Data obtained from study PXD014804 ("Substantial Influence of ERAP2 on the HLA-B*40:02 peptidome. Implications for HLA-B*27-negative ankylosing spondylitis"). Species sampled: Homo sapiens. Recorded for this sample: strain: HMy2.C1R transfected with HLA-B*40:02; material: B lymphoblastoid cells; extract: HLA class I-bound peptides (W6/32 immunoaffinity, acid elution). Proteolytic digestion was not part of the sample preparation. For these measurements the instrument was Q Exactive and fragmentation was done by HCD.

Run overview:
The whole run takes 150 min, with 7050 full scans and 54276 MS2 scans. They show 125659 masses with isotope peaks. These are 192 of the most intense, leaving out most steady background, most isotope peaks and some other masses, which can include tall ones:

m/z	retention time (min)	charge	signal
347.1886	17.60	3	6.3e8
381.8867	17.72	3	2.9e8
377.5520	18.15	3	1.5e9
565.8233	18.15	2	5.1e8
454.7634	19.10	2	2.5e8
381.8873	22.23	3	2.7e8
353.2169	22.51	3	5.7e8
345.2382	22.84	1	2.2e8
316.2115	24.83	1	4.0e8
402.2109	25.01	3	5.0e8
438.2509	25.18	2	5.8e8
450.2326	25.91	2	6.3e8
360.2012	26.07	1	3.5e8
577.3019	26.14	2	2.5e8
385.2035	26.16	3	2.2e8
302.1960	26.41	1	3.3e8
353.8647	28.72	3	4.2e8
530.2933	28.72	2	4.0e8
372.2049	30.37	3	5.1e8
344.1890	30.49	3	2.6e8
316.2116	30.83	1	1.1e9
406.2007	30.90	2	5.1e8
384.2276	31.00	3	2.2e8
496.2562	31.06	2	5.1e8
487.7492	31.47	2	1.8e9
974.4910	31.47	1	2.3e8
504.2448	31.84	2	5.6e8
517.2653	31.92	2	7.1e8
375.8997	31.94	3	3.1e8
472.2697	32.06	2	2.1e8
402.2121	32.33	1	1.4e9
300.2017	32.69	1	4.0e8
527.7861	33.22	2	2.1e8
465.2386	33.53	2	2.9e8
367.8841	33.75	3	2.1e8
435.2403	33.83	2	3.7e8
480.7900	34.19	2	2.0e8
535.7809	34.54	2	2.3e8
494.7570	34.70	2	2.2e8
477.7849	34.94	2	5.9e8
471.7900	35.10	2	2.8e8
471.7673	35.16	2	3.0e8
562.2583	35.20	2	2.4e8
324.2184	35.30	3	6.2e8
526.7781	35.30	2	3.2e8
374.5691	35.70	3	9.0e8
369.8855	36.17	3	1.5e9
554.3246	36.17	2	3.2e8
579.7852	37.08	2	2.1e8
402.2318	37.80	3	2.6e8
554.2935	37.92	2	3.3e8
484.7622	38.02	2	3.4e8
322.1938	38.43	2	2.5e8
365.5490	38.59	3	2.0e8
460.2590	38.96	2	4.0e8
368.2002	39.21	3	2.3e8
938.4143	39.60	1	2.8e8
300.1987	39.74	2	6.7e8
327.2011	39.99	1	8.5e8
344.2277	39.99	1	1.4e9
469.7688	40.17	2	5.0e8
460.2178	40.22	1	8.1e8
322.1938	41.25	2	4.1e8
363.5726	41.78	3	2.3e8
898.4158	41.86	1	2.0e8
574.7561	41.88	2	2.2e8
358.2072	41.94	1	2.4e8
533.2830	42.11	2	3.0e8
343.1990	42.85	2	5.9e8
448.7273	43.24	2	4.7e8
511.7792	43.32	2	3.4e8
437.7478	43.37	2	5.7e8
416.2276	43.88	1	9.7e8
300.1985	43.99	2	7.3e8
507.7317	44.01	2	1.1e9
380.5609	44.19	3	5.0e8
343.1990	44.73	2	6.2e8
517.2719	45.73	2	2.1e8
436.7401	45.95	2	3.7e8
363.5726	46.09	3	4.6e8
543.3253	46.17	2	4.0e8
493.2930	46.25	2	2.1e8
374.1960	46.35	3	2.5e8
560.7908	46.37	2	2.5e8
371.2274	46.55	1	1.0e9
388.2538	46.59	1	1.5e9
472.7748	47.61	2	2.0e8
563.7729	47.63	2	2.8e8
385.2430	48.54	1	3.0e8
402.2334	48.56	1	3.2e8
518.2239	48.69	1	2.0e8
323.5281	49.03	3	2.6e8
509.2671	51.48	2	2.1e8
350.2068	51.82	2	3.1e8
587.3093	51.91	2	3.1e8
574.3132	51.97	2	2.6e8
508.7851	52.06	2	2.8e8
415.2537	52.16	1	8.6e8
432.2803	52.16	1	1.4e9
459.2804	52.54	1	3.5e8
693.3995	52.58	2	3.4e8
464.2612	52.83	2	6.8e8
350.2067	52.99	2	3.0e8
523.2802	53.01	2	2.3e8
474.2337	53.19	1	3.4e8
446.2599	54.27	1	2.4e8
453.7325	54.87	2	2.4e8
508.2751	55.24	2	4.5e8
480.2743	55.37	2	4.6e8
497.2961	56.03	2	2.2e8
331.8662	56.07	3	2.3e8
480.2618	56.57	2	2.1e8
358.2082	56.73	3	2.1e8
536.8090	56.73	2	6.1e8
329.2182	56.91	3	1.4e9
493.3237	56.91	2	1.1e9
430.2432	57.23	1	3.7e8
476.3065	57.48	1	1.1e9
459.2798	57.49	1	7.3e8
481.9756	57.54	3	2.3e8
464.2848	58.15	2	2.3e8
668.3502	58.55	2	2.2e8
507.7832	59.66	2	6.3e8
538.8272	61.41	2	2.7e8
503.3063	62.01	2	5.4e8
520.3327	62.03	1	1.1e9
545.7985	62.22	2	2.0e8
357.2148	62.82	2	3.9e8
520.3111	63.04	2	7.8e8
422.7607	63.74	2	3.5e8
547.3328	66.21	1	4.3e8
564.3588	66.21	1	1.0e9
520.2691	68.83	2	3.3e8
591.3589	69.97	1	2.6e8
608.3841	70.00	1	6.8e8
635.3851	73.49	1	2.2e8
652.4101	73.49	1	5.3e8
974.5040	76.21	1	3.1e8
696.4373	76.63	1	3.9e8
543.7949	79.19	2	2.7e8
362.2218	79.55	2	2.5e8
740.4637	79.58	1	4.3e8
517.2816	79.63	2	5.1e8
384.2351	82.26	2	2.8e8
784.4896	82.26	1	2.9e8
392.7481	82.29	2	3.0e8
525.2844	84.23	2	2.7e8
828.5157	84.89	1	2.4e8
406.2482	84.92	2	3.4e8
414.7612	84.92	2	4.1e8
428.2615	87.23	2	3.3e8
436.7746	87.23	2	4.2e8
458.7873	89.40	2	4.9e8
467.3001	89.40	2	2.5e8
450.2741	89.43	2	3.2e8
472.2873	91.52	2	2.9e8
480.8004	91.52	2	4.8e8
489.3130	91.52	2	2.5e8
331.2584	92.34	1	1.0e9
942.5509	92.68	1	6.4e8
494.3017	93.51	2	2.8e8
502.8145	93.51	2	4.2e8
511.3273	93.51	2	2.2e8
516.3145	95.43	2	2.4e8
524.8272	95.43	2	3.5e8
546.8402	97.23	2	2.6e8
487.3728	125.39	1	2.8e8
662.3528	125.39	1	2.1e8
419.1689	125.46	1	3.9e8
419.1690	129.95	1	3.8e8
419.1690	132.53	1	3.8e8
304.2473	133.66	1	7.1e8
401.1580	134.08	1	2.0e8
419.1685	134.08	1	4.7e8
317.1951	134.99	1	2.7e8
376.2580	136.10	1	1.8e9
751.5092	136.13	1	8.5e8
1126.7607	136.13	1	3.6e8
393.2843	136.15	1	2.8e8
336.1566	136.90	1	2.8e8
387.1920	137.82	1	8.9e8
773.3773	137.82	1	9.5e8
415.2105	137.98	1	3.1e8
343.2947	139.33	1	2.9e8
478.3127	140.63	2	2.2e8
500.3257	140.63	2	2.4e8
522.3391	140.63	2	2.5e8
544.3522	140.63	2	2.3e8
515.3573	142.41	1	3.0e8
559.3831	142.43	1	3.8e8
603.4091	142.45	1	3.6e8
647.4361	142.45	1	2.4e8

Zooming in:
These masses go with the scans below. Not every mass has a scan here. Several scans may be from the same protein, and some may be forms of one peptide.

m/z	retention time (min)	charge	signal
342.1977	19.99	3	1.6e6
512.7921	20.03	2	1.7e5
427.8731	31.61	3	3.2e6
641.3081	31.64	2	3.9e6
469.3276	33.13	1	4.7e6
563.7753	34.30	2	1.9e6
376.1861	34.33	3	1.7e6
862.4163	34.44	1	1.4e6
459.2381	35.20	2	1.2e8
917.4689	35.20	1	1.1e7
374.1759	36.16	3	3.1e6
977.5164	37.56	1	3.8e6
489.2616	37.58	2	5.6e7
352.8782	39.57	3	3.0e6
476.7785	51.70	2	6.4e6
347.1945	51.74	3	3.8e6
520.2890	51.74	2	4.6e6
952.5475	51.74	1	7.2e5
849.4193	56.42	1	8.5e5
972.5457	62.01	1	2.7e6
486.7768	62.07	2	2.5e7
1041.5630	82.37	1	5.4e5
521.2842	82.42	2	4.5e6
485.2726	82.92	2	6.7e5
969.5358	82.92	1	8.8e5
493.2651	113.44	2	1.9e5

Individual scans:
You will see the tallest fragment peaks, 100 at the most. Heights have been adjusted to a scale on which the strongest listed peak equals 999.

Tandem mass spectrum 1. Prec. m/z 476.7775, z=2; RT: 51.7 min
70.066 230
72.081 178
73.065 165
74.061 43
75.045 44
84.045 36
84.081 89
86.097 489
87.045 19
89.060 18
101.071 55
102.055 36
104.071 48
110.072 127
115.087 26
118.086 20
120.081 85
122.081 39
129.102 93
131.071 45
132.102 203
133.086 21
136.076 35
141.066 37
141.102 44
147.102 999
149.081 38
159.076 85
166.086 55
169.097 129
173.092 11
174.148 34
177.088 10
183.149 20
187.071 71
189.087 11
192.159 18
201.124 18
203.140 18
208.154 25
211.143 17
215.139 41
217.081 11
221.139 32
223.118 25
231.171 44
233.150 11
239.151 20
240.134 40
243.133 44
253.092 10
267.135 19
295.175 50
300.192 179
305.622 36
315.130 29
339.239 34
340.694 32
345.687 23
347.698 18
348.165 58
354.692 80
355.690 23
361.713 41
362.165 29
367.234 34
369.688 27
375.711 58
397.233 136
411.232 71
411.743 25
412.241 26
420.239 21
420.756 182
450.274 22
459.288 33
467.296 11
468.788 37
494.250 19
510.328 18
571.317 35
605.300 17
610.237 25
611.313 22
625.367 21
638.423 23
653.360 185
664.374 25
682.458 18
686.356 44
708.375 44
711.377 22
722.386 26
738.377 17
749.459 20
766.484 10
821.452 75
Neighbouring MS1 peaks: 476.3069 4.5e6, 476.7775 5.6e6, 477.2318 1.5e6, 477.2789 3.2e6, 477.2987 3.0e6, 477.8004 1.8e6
Candidates:
* GEQKPIPAL	99%
From: Protein-associating with the carboxyl-terminal domain of ezrin (SCYL3, Q8IZE3)
Peak annotations: y1 = 132.102, y2 = 203.140, y3 = 300.192, y5 = 510.328, y6 = 638.423, y7 = 766.484, b2 = 187.071, b3 = 315.130, b6 = 653.360, b7++ = 375.711, b8 = 821.452, b8++ = 411.232, y7-NH3 = 749.459, a2 = 159.076, a6 = 625.367, int KPI = 339.239, int QKPI = 467.296, P immonium = 70.066, E-H2O immonium = 84.045, K-NH3 immonium = 84.081, L/I immonium = 86.097, Q immonium = 101.071, E immonium = 102.055

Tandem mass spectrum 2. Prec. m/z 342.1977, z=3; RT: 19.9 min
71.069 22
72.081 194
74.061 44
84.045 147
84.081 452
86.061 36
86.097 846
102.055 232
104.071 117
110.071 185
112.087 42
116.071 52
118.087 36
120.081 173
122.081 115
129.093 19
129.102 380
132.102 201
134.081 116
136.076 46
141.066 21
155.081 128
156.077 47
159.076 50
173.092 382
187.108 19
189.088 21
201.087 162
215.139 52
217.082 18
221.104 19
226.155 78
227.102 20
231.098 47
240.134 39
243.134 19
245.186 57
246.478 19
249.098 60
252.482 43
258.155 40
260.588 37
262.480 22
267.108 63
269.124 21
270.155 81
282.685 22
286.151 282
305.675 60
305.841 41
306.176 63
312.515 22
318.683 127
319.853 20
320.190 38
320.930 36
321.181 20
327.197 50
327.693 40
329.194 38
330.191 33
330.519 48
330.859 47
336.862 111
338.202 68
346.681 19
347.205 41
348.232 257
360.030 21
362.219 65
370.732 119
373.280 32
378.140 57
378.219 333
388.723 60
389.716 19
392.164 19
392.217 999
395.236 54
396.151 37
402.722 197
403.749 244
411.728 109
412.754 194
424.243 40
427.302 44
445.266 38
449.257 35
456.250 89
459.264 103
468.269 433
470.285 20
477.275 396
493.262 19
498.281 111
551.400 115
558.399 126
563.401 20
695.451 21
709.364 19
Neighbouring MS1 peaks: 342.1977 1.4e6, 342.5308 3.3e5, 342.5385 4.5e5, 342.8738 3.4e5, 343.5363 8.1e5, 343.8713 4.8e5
Candidates:
* AEEHGKKLL	99%
From: CXXC-type zinc finger protein 1 (CXXC1, Q9P0U4)
Peak annotations: y1 = 132.102, y2 = 245.186, y3 = 373.280, y5 = 558.399, y6 = 695.451, y6++ = 348.232, y7++ = 412.754, y8++ = 477.275, b2 = 201.087, y7-H2O++ = 403.749, y8-H2O++ = 468.269, a2 = 173.092, int EEH-H2O = 378.140, int EEH = 396.151, int GKKL = 427.302, E-H2O immonium = 84.045, K-NH3 immonium = 84.081, L/I immonium = 86.097, E immonium = 102.055, H immonium = 110.071

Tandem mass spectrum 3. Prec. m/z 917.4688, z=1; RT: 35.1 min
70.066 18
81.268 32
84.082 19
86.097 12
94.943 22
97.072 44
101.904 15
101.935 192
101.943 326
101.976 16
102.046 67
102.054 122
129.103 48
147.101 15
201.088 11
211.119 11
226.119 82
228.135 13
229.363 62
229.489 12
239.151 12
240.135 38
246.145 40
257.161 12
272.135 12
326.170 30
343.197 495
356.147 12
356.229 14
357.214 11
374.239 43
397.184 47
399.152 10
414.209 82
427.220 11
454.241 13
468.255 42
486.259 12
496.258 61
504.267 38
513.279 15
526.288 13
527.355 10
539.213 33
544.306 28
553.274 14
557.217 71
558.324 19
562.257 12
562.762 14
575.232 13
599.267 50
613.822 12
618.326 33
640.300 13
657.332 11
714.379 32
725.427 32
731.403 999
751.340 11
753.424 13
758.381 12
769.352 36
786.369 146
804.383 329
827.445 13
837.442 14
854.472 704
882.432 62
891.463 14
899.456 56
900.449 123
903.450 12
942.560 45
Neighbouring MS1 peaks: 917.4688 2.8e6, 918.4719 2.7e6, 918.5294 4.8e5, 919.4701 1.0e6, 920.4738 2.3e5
Candidates:
* GEARVGSEL	98%
From: General transcription factor 3C polypeptide 1 (GTF3C1, Q12789)
Peak annotations: y5 = 504.267, y7 = 731.403, b4 = 414.209, b5 = 513.279, b7 = 657.332, b8 = 786.369, y5-H2O = 486.259, y7-NH3 = 714.379, b4-NH3 = 397.184, b6-NH3 = 553.274, b7-NH3 = 640.300, b8-NH3 = 769.352, a8 = 758.381, precursor-H2O = 899.456, precursor-NH3 = 900.449, L/I immonium = 86.097, E immonium = 102.054

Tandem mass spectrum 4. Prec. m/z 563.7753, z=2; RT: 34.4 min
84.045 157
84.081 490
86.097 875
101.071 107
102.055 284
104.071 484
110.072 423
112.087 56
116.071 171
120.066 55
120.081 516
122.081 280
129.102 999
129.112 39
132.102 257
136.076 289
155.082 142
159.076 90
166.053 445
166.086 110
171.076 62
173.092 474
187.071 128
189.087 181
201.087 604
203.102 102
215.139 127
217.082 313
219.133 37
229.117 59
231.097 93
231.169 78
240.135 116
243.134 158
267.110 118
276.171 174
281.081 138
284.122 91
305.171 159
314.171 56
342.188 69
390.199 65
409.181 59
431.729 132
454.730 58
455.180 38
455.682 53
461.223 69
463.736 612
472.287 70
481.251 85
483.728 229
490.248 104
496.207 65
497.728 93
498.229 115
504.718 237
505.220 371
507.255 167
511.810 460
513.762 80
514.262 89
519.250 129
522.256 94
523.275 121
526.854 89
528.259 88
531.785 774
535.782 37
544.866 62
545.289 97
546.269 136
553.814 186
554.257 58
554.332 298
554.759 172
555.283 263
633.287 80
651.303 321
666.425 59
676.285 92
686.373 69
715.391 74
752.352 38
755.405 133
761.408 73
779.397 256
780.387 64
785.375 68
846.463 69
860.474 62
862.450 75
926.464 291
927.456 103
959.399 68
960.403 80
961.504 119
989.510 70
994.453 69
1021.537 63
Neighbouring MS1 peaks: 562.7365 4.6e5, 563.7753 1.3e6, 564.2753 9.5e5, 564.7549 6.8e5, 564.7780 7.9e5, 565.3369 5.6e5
Candidates:
* AEFKEKLDM[Oxidation]	99%
From: Translation factor GUF1, mitochondrial (GUF1, Q8N442)
Peak annotations: y1 = 166.053, y2 = 281.081, y4 = 522.256, y5 = 651.303, y6 = 779.397, y6++ = 390.199, y7 = 926.464, y7++ = 463.736, y8++ = 528.259, b2 = 201.087, b7 = 846.463, b8 = 961.504, b8++ = 481.251, y2-CH4SO = 217.082, y5-H2O = 633.287, y7-H2O++ = 454.730, y8-H2O++ = 519.250, a2 = 173.092, E-H2O immonium = 84.045, K-NH3 immonium = 84.081, L/I immonium = 86.097, E immonium = 102.055, F immonium = 120.081

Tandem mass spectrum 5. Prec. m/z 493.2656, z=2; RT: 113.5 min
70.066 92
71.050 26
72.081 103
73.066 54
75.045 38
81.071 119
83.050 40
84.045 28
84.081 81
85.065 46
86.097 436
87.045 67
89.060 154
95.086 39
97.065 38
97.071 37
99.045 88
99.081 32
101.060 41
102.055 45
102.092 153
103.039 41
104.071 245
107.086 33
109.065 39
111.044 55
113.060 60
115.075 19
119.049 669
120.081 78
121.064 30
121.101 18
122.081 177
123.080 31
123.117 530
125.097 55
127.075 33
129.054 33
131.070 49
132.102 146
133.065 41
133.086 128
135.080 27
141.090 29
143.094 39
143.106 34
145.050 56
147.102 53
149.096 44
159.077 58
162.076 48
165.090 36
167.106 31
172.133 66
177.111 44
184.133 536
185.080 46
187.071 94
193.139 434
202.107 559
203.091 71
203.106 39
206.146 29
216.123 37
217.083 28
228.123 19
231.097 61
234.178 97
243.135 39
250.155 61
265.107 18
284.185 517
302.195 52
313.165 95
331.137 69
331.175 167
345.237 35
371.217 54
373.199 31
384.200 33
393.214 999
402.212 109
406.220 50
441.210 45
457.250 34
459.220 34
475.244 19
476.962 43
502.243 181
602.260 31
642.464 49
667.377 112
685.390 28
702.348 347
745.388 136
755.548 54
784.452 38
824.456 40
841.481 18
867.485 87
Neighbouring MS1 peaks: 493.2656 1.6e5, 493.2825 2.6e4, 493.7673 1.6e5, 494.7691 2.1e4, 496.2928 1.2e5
Candidates: unassigned

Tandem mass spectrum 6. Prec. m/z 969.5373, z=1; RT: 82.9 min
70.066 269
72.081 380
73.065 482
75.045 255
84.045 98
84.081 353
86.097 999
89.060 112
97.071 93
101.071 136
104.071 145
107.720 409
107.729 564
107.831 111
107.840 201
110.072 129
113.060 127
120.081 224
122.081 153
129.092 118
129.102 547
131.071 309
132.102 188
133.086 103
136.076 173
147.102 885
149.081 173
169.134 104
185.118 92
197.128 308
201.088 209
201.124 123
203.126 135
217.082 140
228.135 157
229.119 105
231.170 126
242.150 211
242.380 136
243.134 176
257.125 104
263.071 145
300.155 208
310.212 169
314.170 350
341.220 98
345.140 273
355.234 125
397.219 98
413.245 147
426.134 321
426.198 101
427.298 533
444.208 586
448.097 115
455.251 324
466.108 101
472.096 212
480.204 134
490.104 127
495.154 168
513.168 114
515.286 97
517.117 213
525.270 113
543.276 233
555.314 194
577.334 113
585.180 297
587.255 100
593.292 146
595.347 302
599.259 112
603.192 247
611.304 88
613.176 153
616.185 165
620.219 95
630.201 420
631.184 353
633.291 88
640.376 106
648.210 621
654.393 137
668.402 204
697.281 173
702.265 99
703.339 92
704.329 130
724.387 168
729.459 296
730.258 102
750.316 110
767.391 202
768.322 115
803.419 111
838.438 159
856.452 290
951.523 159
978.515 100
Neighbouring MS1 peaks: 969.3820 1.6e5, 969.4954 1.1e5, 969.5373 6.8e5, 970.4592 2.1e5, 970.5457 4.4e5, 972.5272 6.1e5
Candidates:
* [Gln->pyro-Glu]-QEIGSLRAL	85%
* something unlisted	15%
From: F-box/LRR-repeat protein 14 (FBXL14, Q8N1E6)
Peak annotations: y1 = 132.102, y7 = 729.459, b6 = 611.304, b7 = 767.391, b8 = 838.438, b5-H2O = 480.204, b6-H2O = 593.292, a1 = 84.045, precursor-H2O = 951.523, L/I immonium = 86.097, Q immonium = 101.071

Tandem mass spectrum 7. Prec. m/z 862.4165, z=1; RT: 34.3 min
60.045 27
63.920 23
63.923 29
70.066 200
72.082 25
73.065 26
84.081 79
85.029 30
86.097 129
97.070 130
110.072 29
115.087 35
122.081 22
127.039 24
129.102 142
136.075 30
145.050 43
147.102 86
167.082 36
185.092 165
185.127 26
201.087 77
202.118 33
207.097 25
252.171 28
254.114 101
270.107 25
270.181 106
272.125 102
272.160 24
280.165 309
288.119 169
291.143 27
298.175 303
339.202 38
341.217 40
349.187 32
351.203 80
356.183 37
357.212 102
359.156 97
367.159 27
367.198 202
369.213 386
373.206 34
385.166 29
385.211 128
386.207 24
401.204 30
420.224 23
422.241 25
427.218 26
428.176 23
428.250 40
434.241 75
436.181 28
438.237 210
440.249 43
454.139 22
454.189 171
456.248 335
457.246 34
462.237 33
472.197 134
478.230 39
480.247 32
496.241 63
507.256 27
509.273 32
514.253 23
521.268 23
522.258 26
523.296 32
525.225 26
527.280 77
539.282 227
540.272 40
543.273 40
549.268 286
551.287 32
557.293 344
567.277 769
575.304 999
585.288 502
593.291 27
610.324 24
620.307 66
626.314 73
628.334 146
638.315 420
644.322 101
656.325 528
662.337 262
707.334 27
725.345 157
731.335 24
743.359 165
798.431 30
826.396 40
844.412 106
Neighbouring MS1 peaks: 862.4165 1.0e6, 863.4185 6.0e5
Candidates:
* AESPSIAST	99%
From: Plakophilin-4 (PKP4, Q99569)
Peak annotations: y2 = 207.097, y6 = 575.304, y7 = 662.337, b2 = 201.087, b3 = 288.119, b6 = 585.288, b7 = 656.325, b8 = 743.359, y4-H2O = 373.206, y6-H2O = 557.293, y7-H2O = 644.322, b4-H2O = 367.159, b5-H2O = 454.189, b6-H2O = 567.277, b7-H2O = 638.315, b8-H2O = 725.345, a7 = 628.334, precursor-H2O = 844.412, int SP-H2O = 167.082, int SP = 185.092, int IA = 185.127, int SPS-H2O = 254.114, int SPS = 272.125, int SIA = 272.160, int PSI-H2O = 280.165, int PSI = 298.175, int PSIA = 369.213, int SPSI = 385.211, int PSIAS = 456.248, S immonium = 60.045, P immonium = 70.066, L/I immonium = 86.097

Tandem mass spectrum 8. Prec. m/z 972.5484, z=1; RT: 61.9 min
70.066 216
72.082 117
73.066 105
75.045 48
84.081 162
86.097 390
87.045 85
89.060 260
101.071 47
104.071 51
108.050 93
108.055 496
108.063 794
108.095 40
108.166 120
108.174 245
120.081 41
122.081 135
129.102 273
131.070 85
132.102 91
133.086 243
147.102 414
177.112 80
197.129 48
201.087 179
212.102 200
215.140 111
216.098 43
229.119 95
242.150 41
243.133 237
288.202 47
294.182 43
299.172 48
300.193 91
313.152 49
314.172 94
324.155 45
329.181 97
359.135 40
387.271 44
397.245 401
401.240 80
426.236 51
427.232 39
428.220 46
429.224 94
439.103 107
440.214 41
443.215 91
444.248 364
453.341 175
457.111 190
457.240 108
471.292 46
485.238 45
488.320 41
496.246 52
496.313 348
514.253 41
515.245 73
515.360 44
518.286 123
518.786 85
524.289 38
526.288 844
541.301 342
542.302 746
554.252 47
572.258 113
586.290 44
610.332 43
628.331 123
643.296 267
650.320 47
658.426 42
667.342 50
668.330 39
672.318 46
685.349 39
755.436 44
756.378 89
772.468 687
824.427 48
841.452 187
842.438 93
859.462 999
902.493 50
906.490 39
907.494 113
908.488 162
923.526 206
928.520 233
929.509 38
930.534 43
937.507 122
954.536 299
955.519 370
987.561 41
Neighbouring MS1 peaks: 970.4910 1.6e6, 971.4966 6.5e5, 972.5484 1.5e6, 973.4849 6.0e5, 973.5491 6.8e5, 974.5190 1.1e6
Candidates:
* AENGLTVRL	99%
From: General transcription factor 3C polypeptide 1 (GTF3C1, Q12789)
Peak annotations: y1 = 132.102, y2 = 288.202, y3 = 387.271, y4 = 488.320, y6 = 658.426, y7 = 772.468, b2 = 201.087, b5 = 485.238, b6 = 586.290, b7 = 685.349, b8 = 841.452, y4-NH3 = 471.292, y7-NH3 = 755.436, b7-H2O = 667.342, b7-NH3 = 668.330, b8-NH3 = 824.427, a5 = 457.240, precursor-H2O = 954.536, precursor-NH3 = 955.519, V immonium = 72.082, L/I immonium = 86.097

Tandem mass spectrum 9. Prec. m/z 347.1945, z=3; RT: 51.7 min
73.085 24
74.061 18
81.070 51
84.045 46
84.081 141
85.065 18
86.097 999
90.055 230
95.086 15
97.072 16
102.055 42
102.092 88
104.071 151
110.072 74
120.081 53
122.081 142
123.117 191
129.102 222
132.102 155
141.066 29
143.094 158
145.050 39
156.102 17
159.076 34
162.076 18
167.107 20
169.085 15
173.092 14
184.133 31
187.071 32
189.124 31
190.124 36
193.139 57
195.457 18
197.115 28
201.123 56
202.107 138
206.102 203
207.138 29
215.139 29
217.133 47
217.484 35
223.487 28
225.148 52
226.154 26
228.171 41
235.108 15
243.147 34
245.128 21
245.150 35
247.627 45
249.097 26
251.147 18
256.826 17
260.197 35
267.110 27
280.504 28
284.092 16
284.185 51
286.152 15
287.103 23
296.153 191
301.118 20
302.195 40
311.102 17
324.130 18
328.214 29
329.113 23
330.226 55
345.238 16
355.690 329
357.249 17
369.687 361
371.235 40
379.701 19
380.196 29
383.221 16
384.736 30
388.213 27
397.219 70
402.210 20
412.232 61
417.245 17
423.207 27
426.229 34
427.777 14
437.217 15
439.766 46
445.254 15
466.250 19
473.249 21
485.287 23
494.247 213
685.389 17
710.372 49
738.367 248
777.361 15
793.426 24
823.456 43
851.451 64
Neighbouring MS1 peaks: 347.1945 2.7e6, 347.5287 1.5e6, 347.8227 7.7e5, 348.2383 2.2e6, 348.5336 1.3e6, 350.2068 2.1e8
Candidates:
* REHAPFLVA	99%
From: Patatin-like phospholipase domain-containing protein 2 (PNPLA2, Q96AD5)
Peak annotations: y1 = 90.055, y2 = 189.124, b2 = 286.152, b3 = 423.207, b4 = 494.247, b4++ = 247.627, b5++ = 296.153, b6 = 738.367, b6++ = 369.687, b7 = 851.451, b7++ = 426.229, a4 = 466.250, a6 = 710.372, a7 = 823.456, E-H2O immonium = 84.045, L/I immonium = 86.097, E immonium = 102.055, H immonium = 110.072, F immonium = 120.081

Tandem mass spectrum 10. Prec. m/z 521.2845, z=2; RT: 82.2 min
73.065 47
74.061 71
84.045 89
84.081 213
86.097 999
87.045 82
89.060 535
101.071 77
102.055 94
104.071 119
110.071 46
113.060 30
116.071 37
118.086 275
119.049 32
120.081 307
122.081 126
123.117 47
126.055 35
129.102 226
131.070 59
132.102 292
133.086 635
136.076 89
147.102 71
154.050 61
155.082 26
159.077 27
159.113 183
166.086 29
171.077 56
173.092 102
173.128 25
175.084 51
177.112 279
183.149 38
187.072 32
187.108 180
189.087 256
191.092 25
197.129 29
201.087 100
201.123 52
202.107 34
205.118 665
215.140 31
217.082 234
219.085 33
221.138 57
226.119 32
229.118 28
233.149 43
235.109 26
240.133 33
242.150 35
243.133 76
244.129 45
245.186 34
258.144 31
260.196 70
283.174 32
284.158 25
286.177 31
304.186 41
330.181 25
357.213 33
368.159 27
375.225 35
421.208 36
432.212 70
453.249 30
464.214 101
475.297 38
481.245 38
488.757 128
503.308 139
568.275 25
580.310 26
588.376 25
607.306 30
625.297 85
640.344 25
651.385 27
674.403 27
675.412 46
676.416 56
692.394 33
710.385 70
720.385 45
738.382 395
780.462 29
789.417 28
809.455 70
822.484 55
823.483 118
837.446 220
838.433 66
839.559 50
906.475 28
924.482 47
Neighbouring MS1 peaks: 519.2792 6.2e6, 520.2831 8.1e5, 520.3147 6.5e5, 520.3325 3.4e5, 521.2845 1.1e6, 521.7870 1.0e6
Candidates:
* KEYFGIVSV	99%
From: Glycoprotein integral membrane protein 1 (GINM1, Q9NU53)
Peak annotations: y1 = 118.086, y2 = 205.118, y3 = 304.186, b2 = 258.144, b3 = 421.208, b4 = 568.275, b5 = 625.297, b6 = 738.382, b7 = 837.446, b8 = 924.482, y2-H2O = 187.108, y3-H2O = 286.177, b2-H2O = 240.133, b8-H2O = 906.475, a6 = 710.385, a7 = 809.455, int GIVS = 357.213, int YFG = 368.159, int YFGI = 481.245, E-H2O immonium = 84.045, K-NH3 immonium = 84.081, L/I immonium = 86.097, E immonium = 102.055, F immonium = 120.081, Y immonium = 136.076

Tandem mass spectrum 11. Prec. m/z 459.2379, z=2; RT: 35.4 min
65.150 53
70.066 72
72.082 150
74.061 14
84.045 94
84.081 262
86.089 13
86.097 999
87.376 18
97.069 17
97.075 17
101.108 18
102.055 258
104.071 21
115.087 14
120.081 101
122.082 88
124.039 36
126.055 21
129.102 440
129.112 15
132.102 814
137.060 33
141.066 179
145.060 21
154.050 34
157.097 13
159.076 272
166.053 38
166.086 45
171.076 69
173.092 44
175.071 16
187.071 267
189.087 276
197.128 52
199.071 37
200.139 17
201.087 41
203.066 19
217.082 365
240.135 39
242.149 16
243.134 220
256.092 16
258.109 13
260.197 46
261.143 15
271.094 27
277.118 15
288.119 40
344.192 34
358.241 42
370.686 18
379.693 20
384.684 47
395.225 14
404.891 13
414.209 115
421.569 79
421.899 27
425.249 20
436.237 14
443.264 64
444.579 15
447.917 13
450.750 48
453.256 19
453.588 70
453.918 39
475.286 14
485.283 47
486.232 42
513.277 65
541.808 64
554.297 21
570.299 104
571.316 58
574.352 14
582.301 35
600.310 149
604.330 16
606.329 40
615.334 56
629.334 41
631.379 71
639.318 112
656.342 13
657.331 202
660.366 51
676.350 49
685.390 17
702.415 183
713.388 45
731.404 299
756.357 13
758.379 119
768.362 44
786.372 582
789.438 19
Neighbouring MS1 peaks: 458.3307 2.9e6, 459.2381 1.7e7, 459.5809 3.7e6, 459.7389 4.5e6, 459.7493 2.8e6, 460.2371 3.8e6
Same neutral mass as scan 3, at another charge and at about the same time. The peaks in common include that scan's b4, b5, b7, b8 and y7.
Candidates:
* GEARVGSEL	99%
From: General transcription factor 3C polypeptide 1 (GTF3C1, Q12789)
Peak annotations: y1 = 132.102, y2 = 261.143, y6 = 660.366, y7 = 731.404, b2 = 187.071, b3 = 258.109, b4 = 414.209, b5 = 513.277, b6 = 570.299, b7 = 657.331, b8 = 786.372, y2-H2O = 243.134, y7-H2O = 713.388, b7-H2O = 639.318, b8-H2O = 768.362, b8-H2O++ = 384.684, a2 = 159.076, a5 = 485.283, a7 = 629.334, a8 = 758.379, int VG-CO = 129.102, int GS = 145.060, int VG = 157.097, int EA-CO = 173.092, int SE-CO = 189.087, int SE-H2O = 199.071, int EA = 201.087, int SE = 217.082, V immonium = 72.082, E-H2O immonium = 84.045, L/I immonium = 86.097, E immonium = 102.055, R immonium = 129.112

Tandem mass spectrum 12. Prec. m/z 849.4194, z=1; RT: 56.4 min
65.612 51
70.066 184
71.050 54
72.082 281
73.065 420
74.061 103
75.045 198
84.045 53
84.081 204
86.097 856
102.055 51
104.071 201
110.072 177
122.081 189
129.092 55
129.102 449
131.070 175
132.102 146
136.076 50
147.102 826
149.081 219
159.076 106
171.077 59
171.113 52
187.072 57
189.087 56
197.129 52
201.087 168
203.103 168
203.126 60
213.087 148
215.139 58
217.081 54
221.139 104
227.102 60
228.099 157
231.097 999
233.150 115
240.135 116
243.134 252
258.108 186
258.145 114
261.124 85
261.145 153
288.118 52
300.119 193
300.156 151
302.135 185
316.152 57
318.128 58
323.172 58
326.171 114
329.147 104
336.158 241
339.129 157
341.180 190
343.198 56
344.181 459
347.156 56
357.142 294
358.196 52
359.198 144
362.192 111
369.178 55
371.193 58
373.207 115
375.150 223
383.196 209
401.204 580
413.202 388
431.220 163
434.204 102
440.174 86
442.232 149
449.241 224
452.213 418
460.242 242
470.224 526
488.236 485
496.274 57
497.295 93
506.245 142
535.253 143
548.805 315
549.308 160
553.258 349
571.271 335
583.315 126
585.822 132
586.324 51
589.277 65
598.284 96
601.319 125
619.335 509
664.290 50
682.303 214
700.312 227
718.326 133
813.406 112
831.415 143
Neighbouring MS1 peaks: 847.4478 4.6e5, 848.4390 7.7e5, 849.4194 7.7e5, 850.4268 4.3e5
Candidates:
* TELGSTEL	99%
From: Tumor necrosis factor receptor superfamily member 13C (TNFRSF13C, Q96RJ3)
Peak annotations: y1 = 132.102, y2 = 261.145, y3 = 362.192, y5 = 506.245, y6 = 619.335, b2 = 231.097, b3 = 344.181, b4 = 401.204, b5 = 488.236, b6 = 589.277, b7 = 718.326, y2-H2O = 243.134, y6-H2O = 601.319, b4-H2O = 383.196, b5-H2O = 470.224, b6-H2O = 571.271, b7-H2O = 700.312, a1 = 74.061, a2 = 203.103, a4 = 373.207, a5 = 460.242, precursor-H2O = 831.415, int LGS-H2O = 240.135, int LGS = 258.145, int STE-H2O = 300.119, int ELG = 300.156, int STE = 318.128, int GSTE = 375.150, E-H2O immonium = 84.045, L/I immonium = 86.097, E immonium = 102.055

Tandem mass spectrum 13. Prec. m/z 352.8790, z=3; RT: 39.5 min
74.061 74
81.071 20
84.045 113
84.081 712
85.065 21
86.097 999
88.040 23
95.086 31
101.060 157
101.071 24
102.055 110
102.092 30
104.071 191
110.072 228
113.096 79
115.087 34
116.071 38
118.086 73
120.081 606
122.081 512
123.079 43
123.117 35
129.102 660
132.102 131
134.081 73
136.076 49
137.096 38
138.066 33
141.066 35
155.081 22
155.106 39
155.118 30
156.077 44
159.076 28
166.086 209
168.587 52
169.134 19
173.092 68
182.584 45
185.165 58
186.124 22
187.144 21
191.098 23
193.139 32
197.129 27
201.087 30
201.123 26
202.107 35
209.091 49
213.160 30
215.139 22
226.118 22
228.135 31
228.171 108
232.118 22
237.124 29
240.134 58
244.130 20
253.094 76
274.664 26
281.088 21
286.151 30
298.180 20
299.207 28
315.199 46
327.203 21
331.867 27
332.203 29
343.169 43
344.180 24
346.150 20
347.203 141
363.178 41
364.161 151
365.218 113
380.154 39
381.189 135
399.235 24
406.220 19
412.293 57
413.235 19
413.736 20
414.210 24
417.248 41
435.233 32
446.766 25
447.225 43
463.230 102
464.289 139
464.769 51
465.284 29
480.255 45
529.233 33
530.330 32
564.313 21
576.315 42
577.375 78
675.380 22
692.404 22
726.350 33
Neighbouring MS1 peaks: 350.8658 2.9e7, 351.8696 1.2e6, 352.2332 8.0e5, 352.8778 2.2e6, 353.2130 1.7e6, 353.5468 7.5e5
Candidates:
* KDHVLVKAF	99%
From: General transcription factor 3C polypeptide 1 (GTF3C1, Q12789)
Peak annotations: y1 = 166.086, y2 = 237.124, y3 = 365.218, y4 = 464.289, y5 = 577.375, y8++ = 464.769, b2 = 244.130, b3 = 381.189, b3++ = 191.098, b4 = 480.255, b6 = 692.404, b2-H2O = 226.118, b3-H2O = 363.178, b3-NH3 = 364.161, b3-NH3++ = 182.584, b4-NH3 = 463.230, b4-NH3++ = 232.118, b5-NH3 = 576.315, b6-NH3 = 675.380, precursor-NH3+++ = 347.203, int VKA = 299.207, int LVKA = 412.293, K-NH3 immonium = 84.081, L/I immonium = 86.097, D immonium = 88.040, H immonium = 110.072, F immonium = 120.081

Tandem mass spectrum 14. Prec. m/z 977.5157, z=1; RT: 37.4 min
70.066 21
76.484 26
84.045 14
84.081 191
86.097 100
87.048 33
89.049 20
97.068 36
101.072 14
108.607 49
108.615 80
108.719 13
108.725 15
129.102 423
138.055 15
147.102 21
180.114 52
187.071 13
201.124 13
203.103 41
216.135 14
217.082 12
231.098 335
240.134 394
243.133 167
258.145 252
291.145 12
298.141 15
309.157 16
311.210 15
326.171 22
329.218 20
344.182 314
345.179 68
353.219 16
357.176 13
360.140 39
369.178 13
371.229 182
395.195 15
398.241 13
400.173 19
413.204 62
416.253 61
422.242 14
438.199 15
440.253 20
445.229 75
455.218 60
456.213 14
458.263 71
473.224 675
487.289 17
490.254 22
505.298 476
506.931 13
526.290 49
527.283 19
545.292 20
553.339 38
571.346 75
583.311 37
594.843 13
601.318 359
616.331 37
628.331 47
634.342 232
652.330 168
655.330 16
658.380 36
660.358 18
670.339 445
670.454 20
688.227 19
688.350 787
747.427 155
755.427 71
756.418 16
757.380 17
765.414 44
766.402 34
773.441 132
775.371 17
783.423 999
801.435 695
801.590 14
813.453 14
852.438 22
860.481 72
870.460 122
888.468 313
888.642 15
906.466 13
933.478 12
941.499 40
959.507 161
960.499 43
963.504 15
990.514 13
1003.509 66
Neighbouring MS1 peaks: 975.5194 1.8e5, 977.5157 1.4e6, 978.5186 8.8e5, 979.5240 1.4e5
Candidates:
* TEIEKSISA	99%
From: Tumor necrosis factor receptor superfamily member 17 (TNFRSF17, Q02223)
Peak annotations: y5 = 505.298, y6 = 634.342, y7 = 747.427, b2 = 231.098, b3 = 344.182, b4 = 473.224, b5 = 601.318, b6 = 688.350, b7 = 801.435, b8 = 888.468, y5-H2O = 487.289, y6-H2O = 616.331, b4-H2O = 455.218, b5-H2O = 583.311, b6-H2O = 670.339, b7-H2O = 783.423, b8-H2O = 870.460, a2 = 203.103, a4 = 445.229, a6 = 660.358, a7 = 773.441, precursor-H2O = 959.507, int SI = 201.124, int KS = 216.135, int EK-H2O = 240.134, int EI = 243.133, int EK = 258.145, int KSI-H2O = 311.210, int KSI = 329.218, int EKS = 345.179, int IEK-H2O = 353.219, int IEK = 371.229, int KSIS = 416.253, int IEKS = 458.263, E-H2O immonium = 84.045, K-NH3 immonium = 84.081, L/I immonium = 86.097

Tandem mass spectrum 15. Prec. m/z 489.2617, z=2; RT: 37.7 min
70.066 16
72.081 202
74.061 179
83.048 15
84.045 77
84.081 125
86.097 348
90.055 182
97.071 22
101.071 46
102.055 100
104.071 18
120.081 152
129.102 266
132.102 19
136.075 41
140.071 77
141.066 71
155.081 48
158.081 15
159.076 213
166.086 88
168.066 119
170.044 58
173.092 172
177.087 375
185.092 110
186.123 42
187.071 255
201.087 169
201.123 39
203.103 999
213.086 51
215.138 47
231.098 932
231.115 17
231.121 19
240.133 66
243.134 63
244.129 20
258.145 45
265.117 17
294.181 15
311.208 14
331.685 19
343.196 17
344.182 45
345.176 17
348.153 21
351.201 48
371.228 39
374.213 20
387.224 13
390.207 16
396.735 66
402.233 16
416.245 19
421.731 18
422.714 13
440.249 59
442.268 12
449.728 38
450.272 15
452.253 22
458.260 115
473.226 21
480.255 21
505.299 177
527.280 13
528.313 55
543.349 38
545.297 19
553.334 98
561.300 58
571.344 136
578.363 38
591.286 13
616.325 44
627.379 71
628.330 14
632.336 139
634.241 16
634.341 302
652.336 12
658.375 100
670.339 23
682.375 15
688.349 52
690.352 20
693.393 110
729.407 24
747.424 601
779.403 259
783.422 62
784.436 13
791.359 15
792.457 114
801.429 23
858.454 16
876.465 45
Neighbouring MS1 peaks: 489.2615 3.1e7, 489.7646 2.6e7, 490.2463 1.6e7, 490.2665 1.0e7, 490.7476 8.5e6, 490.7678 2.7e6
The same neutral mass as scan 14, in a different charge state and at about the same time. Recurring here: scan 14's b2, b3, b4, b6, b7, y5, y6 and y7.
Candidates:
* TEIEKSISA	99%
From: Tumor necrosis factor receptor superfamily member 17 (TNFRSF17, Q02223)
Peak annotations: y1 = 90.055, y2 = 177.087, y5 = 505.299, y6 = 634.341, y7 = 747.424, y7++ = 374.213, y8 = 876.465, b2 = 231.098, b3 = 344.182, b4 = 473.226, b6 = 688.349, b7 = 801.429, y2-H2O = 159.076, y6-H2O = 616.325, y7-H2O = 729.407, y8-H2O = 858.454, b2-H2O = 213.086, b6-H2O = 670.339, b7-H2O = 783.422, a1 = 74.061, a2 = 203.103, precursor-H2O++ = 480.255, int SI = 201.123, int EI-CO = 215.138, int EK-H2O = 240.133, int EI = 243.134, int EK = 258.145, int EKS = 345.176, int IEK = 371.228, int IEKS = 458.260, E-H2O immonium = 84.045, K-NH3 immonium = 84.081, L/I immonium = 86.097, E immonium = 102.055
Likely also present: AEFAERSVA, 2+, precursor 490.25. Ions: b2 = 201.087, b3 = 348.153, y5 = 561.300, y6 = 632.336, y7 = 779.403

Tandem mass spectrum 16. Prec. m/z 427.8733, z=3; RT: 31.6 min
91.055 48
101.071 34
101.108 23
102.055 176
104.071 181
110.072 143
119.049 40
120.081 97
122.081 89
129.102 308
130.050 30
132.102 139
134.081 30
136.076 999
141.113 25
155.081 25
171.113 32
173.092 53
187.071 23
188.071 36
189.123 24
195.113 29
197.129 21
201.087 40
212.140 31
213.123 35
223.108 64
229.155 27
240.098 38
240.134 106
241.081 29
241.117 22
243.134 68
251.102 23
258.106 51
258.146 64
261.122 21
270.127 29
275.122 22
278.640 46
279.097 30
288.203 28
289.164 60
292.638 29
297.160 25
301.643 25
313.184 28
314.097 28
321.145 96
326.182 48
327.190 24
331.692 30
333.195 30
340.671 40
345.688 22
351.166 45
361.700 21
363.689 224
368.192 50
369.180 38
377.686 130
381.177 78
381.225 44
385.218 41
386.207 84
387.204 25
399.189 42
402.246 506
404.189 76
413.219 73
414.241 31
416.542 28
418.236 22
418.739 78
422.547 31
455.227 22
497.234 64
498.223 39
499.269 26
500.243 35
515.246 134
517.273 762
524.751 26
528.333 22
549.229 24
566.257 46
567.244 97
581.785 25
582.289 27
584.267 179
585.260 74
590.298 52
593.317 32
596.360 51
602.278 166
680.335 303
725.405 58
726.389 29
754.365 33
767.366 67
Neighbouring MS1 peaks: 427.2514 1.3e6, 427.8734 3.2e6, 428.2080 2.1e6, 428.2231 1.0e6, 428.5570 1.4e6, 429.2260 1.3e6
Candidates:
* KEQESYDNRL	99%
From: Corepressor interacting with RBPJ 1 (CIR1, Q86X95)
Peak annotations: y1 = 132.102, y2 = 288.203, y3 = 402.246, y4 = 517.273, y5 = 680.335, y5++ = 340.671, y6 = 767.366, b2 = 258.146, b3 = 386.207, b4 = 515.246, b5 = 602.278, b5++ = 301.643, y3-NH3 = 385.218, y4-NH3 = 500.243, b2-H2O = 240.134, b2-NH3 = 241.117, b3-H2O = 368.192, b3-NH3 = 369.180, b4-H2O = 497.234, b4-NH3 = 498.223, b5-H2O = 584.267, b5-H2O++ = 292.638, b9-NH3++ = 567.244, a1 = 101.108, int SY-CO = 223.108, int EQ-H2O = 240.098, int SY = 251.102, int EQ = 258.106, int YD = 279.097, Q immonium = 101.071, E immonium = 102.055, Y immonium = 136.076

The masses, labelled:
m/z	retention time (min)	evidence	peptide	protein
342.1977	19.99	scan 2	AEEHGKKLL	CXXC1
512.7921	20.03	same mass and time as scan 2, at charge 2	AEEHGKKLL	CXXC1
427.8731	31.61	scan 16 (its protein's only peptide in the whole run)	KEQESYDNRL	CIR1 (rests on one peptide)
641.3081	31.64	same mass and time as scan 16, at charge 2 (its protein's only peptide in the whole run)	KEQESYDNRL	CIR1 (rests on one peptide)
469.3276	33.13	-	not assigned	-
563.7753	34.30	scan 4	AEFKEKLDM[Oxidation]	GUF1
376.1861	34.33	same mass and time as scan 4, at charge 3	AEFKEKLDM[Oxidation]	GUF1
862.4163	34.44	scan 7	AESPSIAST	PKP4
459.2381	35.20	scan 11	GEARVGSEL	GTF3C1
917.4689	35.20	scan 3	GEARVGSEL	GTF3C1
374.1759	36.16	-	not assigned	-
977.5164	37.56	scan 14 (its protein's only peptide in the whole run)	TEIEKSISA	TNFRSF17 (rests on one peptide)
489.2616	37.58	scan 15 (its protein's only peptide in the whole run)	TEIEKSISA	TNFRSF17 (rests on one peptide)
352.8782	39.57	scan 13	KDHVLVKAF	GTF3C1
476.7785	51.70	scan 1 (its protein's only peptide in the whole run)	GEQKPIPAL	SCYL3 (rests on one peptide)
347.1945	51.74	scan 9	REHAPFLVA	PNPLA2
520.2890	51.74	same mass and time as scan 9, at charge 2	REHAPFLVA	PNPLA2
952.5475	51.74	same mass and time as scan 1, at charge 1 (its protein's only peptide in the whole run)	GEQKPIPAL	SCYL3 (rests on one peptide)
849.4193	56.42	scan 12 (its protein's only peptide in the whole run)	TELGSTEL	TNFRSF13C (rests on one peptide)
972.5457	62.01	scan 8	AENGLTVRL	GTF3C1
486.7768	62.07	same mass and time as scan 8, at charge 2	AENGLTVRL	GTF3C1
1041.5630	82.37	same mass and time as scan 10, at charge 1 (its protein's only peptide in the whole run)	KEYFGIVSV	GINM1 (rests on one peptide)
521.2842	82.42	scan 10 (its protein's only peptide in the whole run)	KEYFGIVSV	GINM1 (rests on one peptide)
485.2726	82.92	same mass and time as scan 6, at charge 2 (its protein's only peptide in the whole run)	[Gln->pyro-Glu]-QEIGSLRAL	FBXL14 (rests on one peptide)
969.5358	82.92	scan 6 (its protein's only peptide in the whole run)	[Gln->pyro-Glu]-QEIGSLRAL	FBXL14 (rests on one peptide)
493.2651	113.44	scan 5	not assigned	-

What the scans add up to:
- Scans 3, 8, 11 and 13: 3 peptides of General transcription factor 3C polypeptide 1 (GTF3C1, Q12789). These scans cover residues 1148-1156, 1179-1187 and 1460-1468 of its 2109 residues.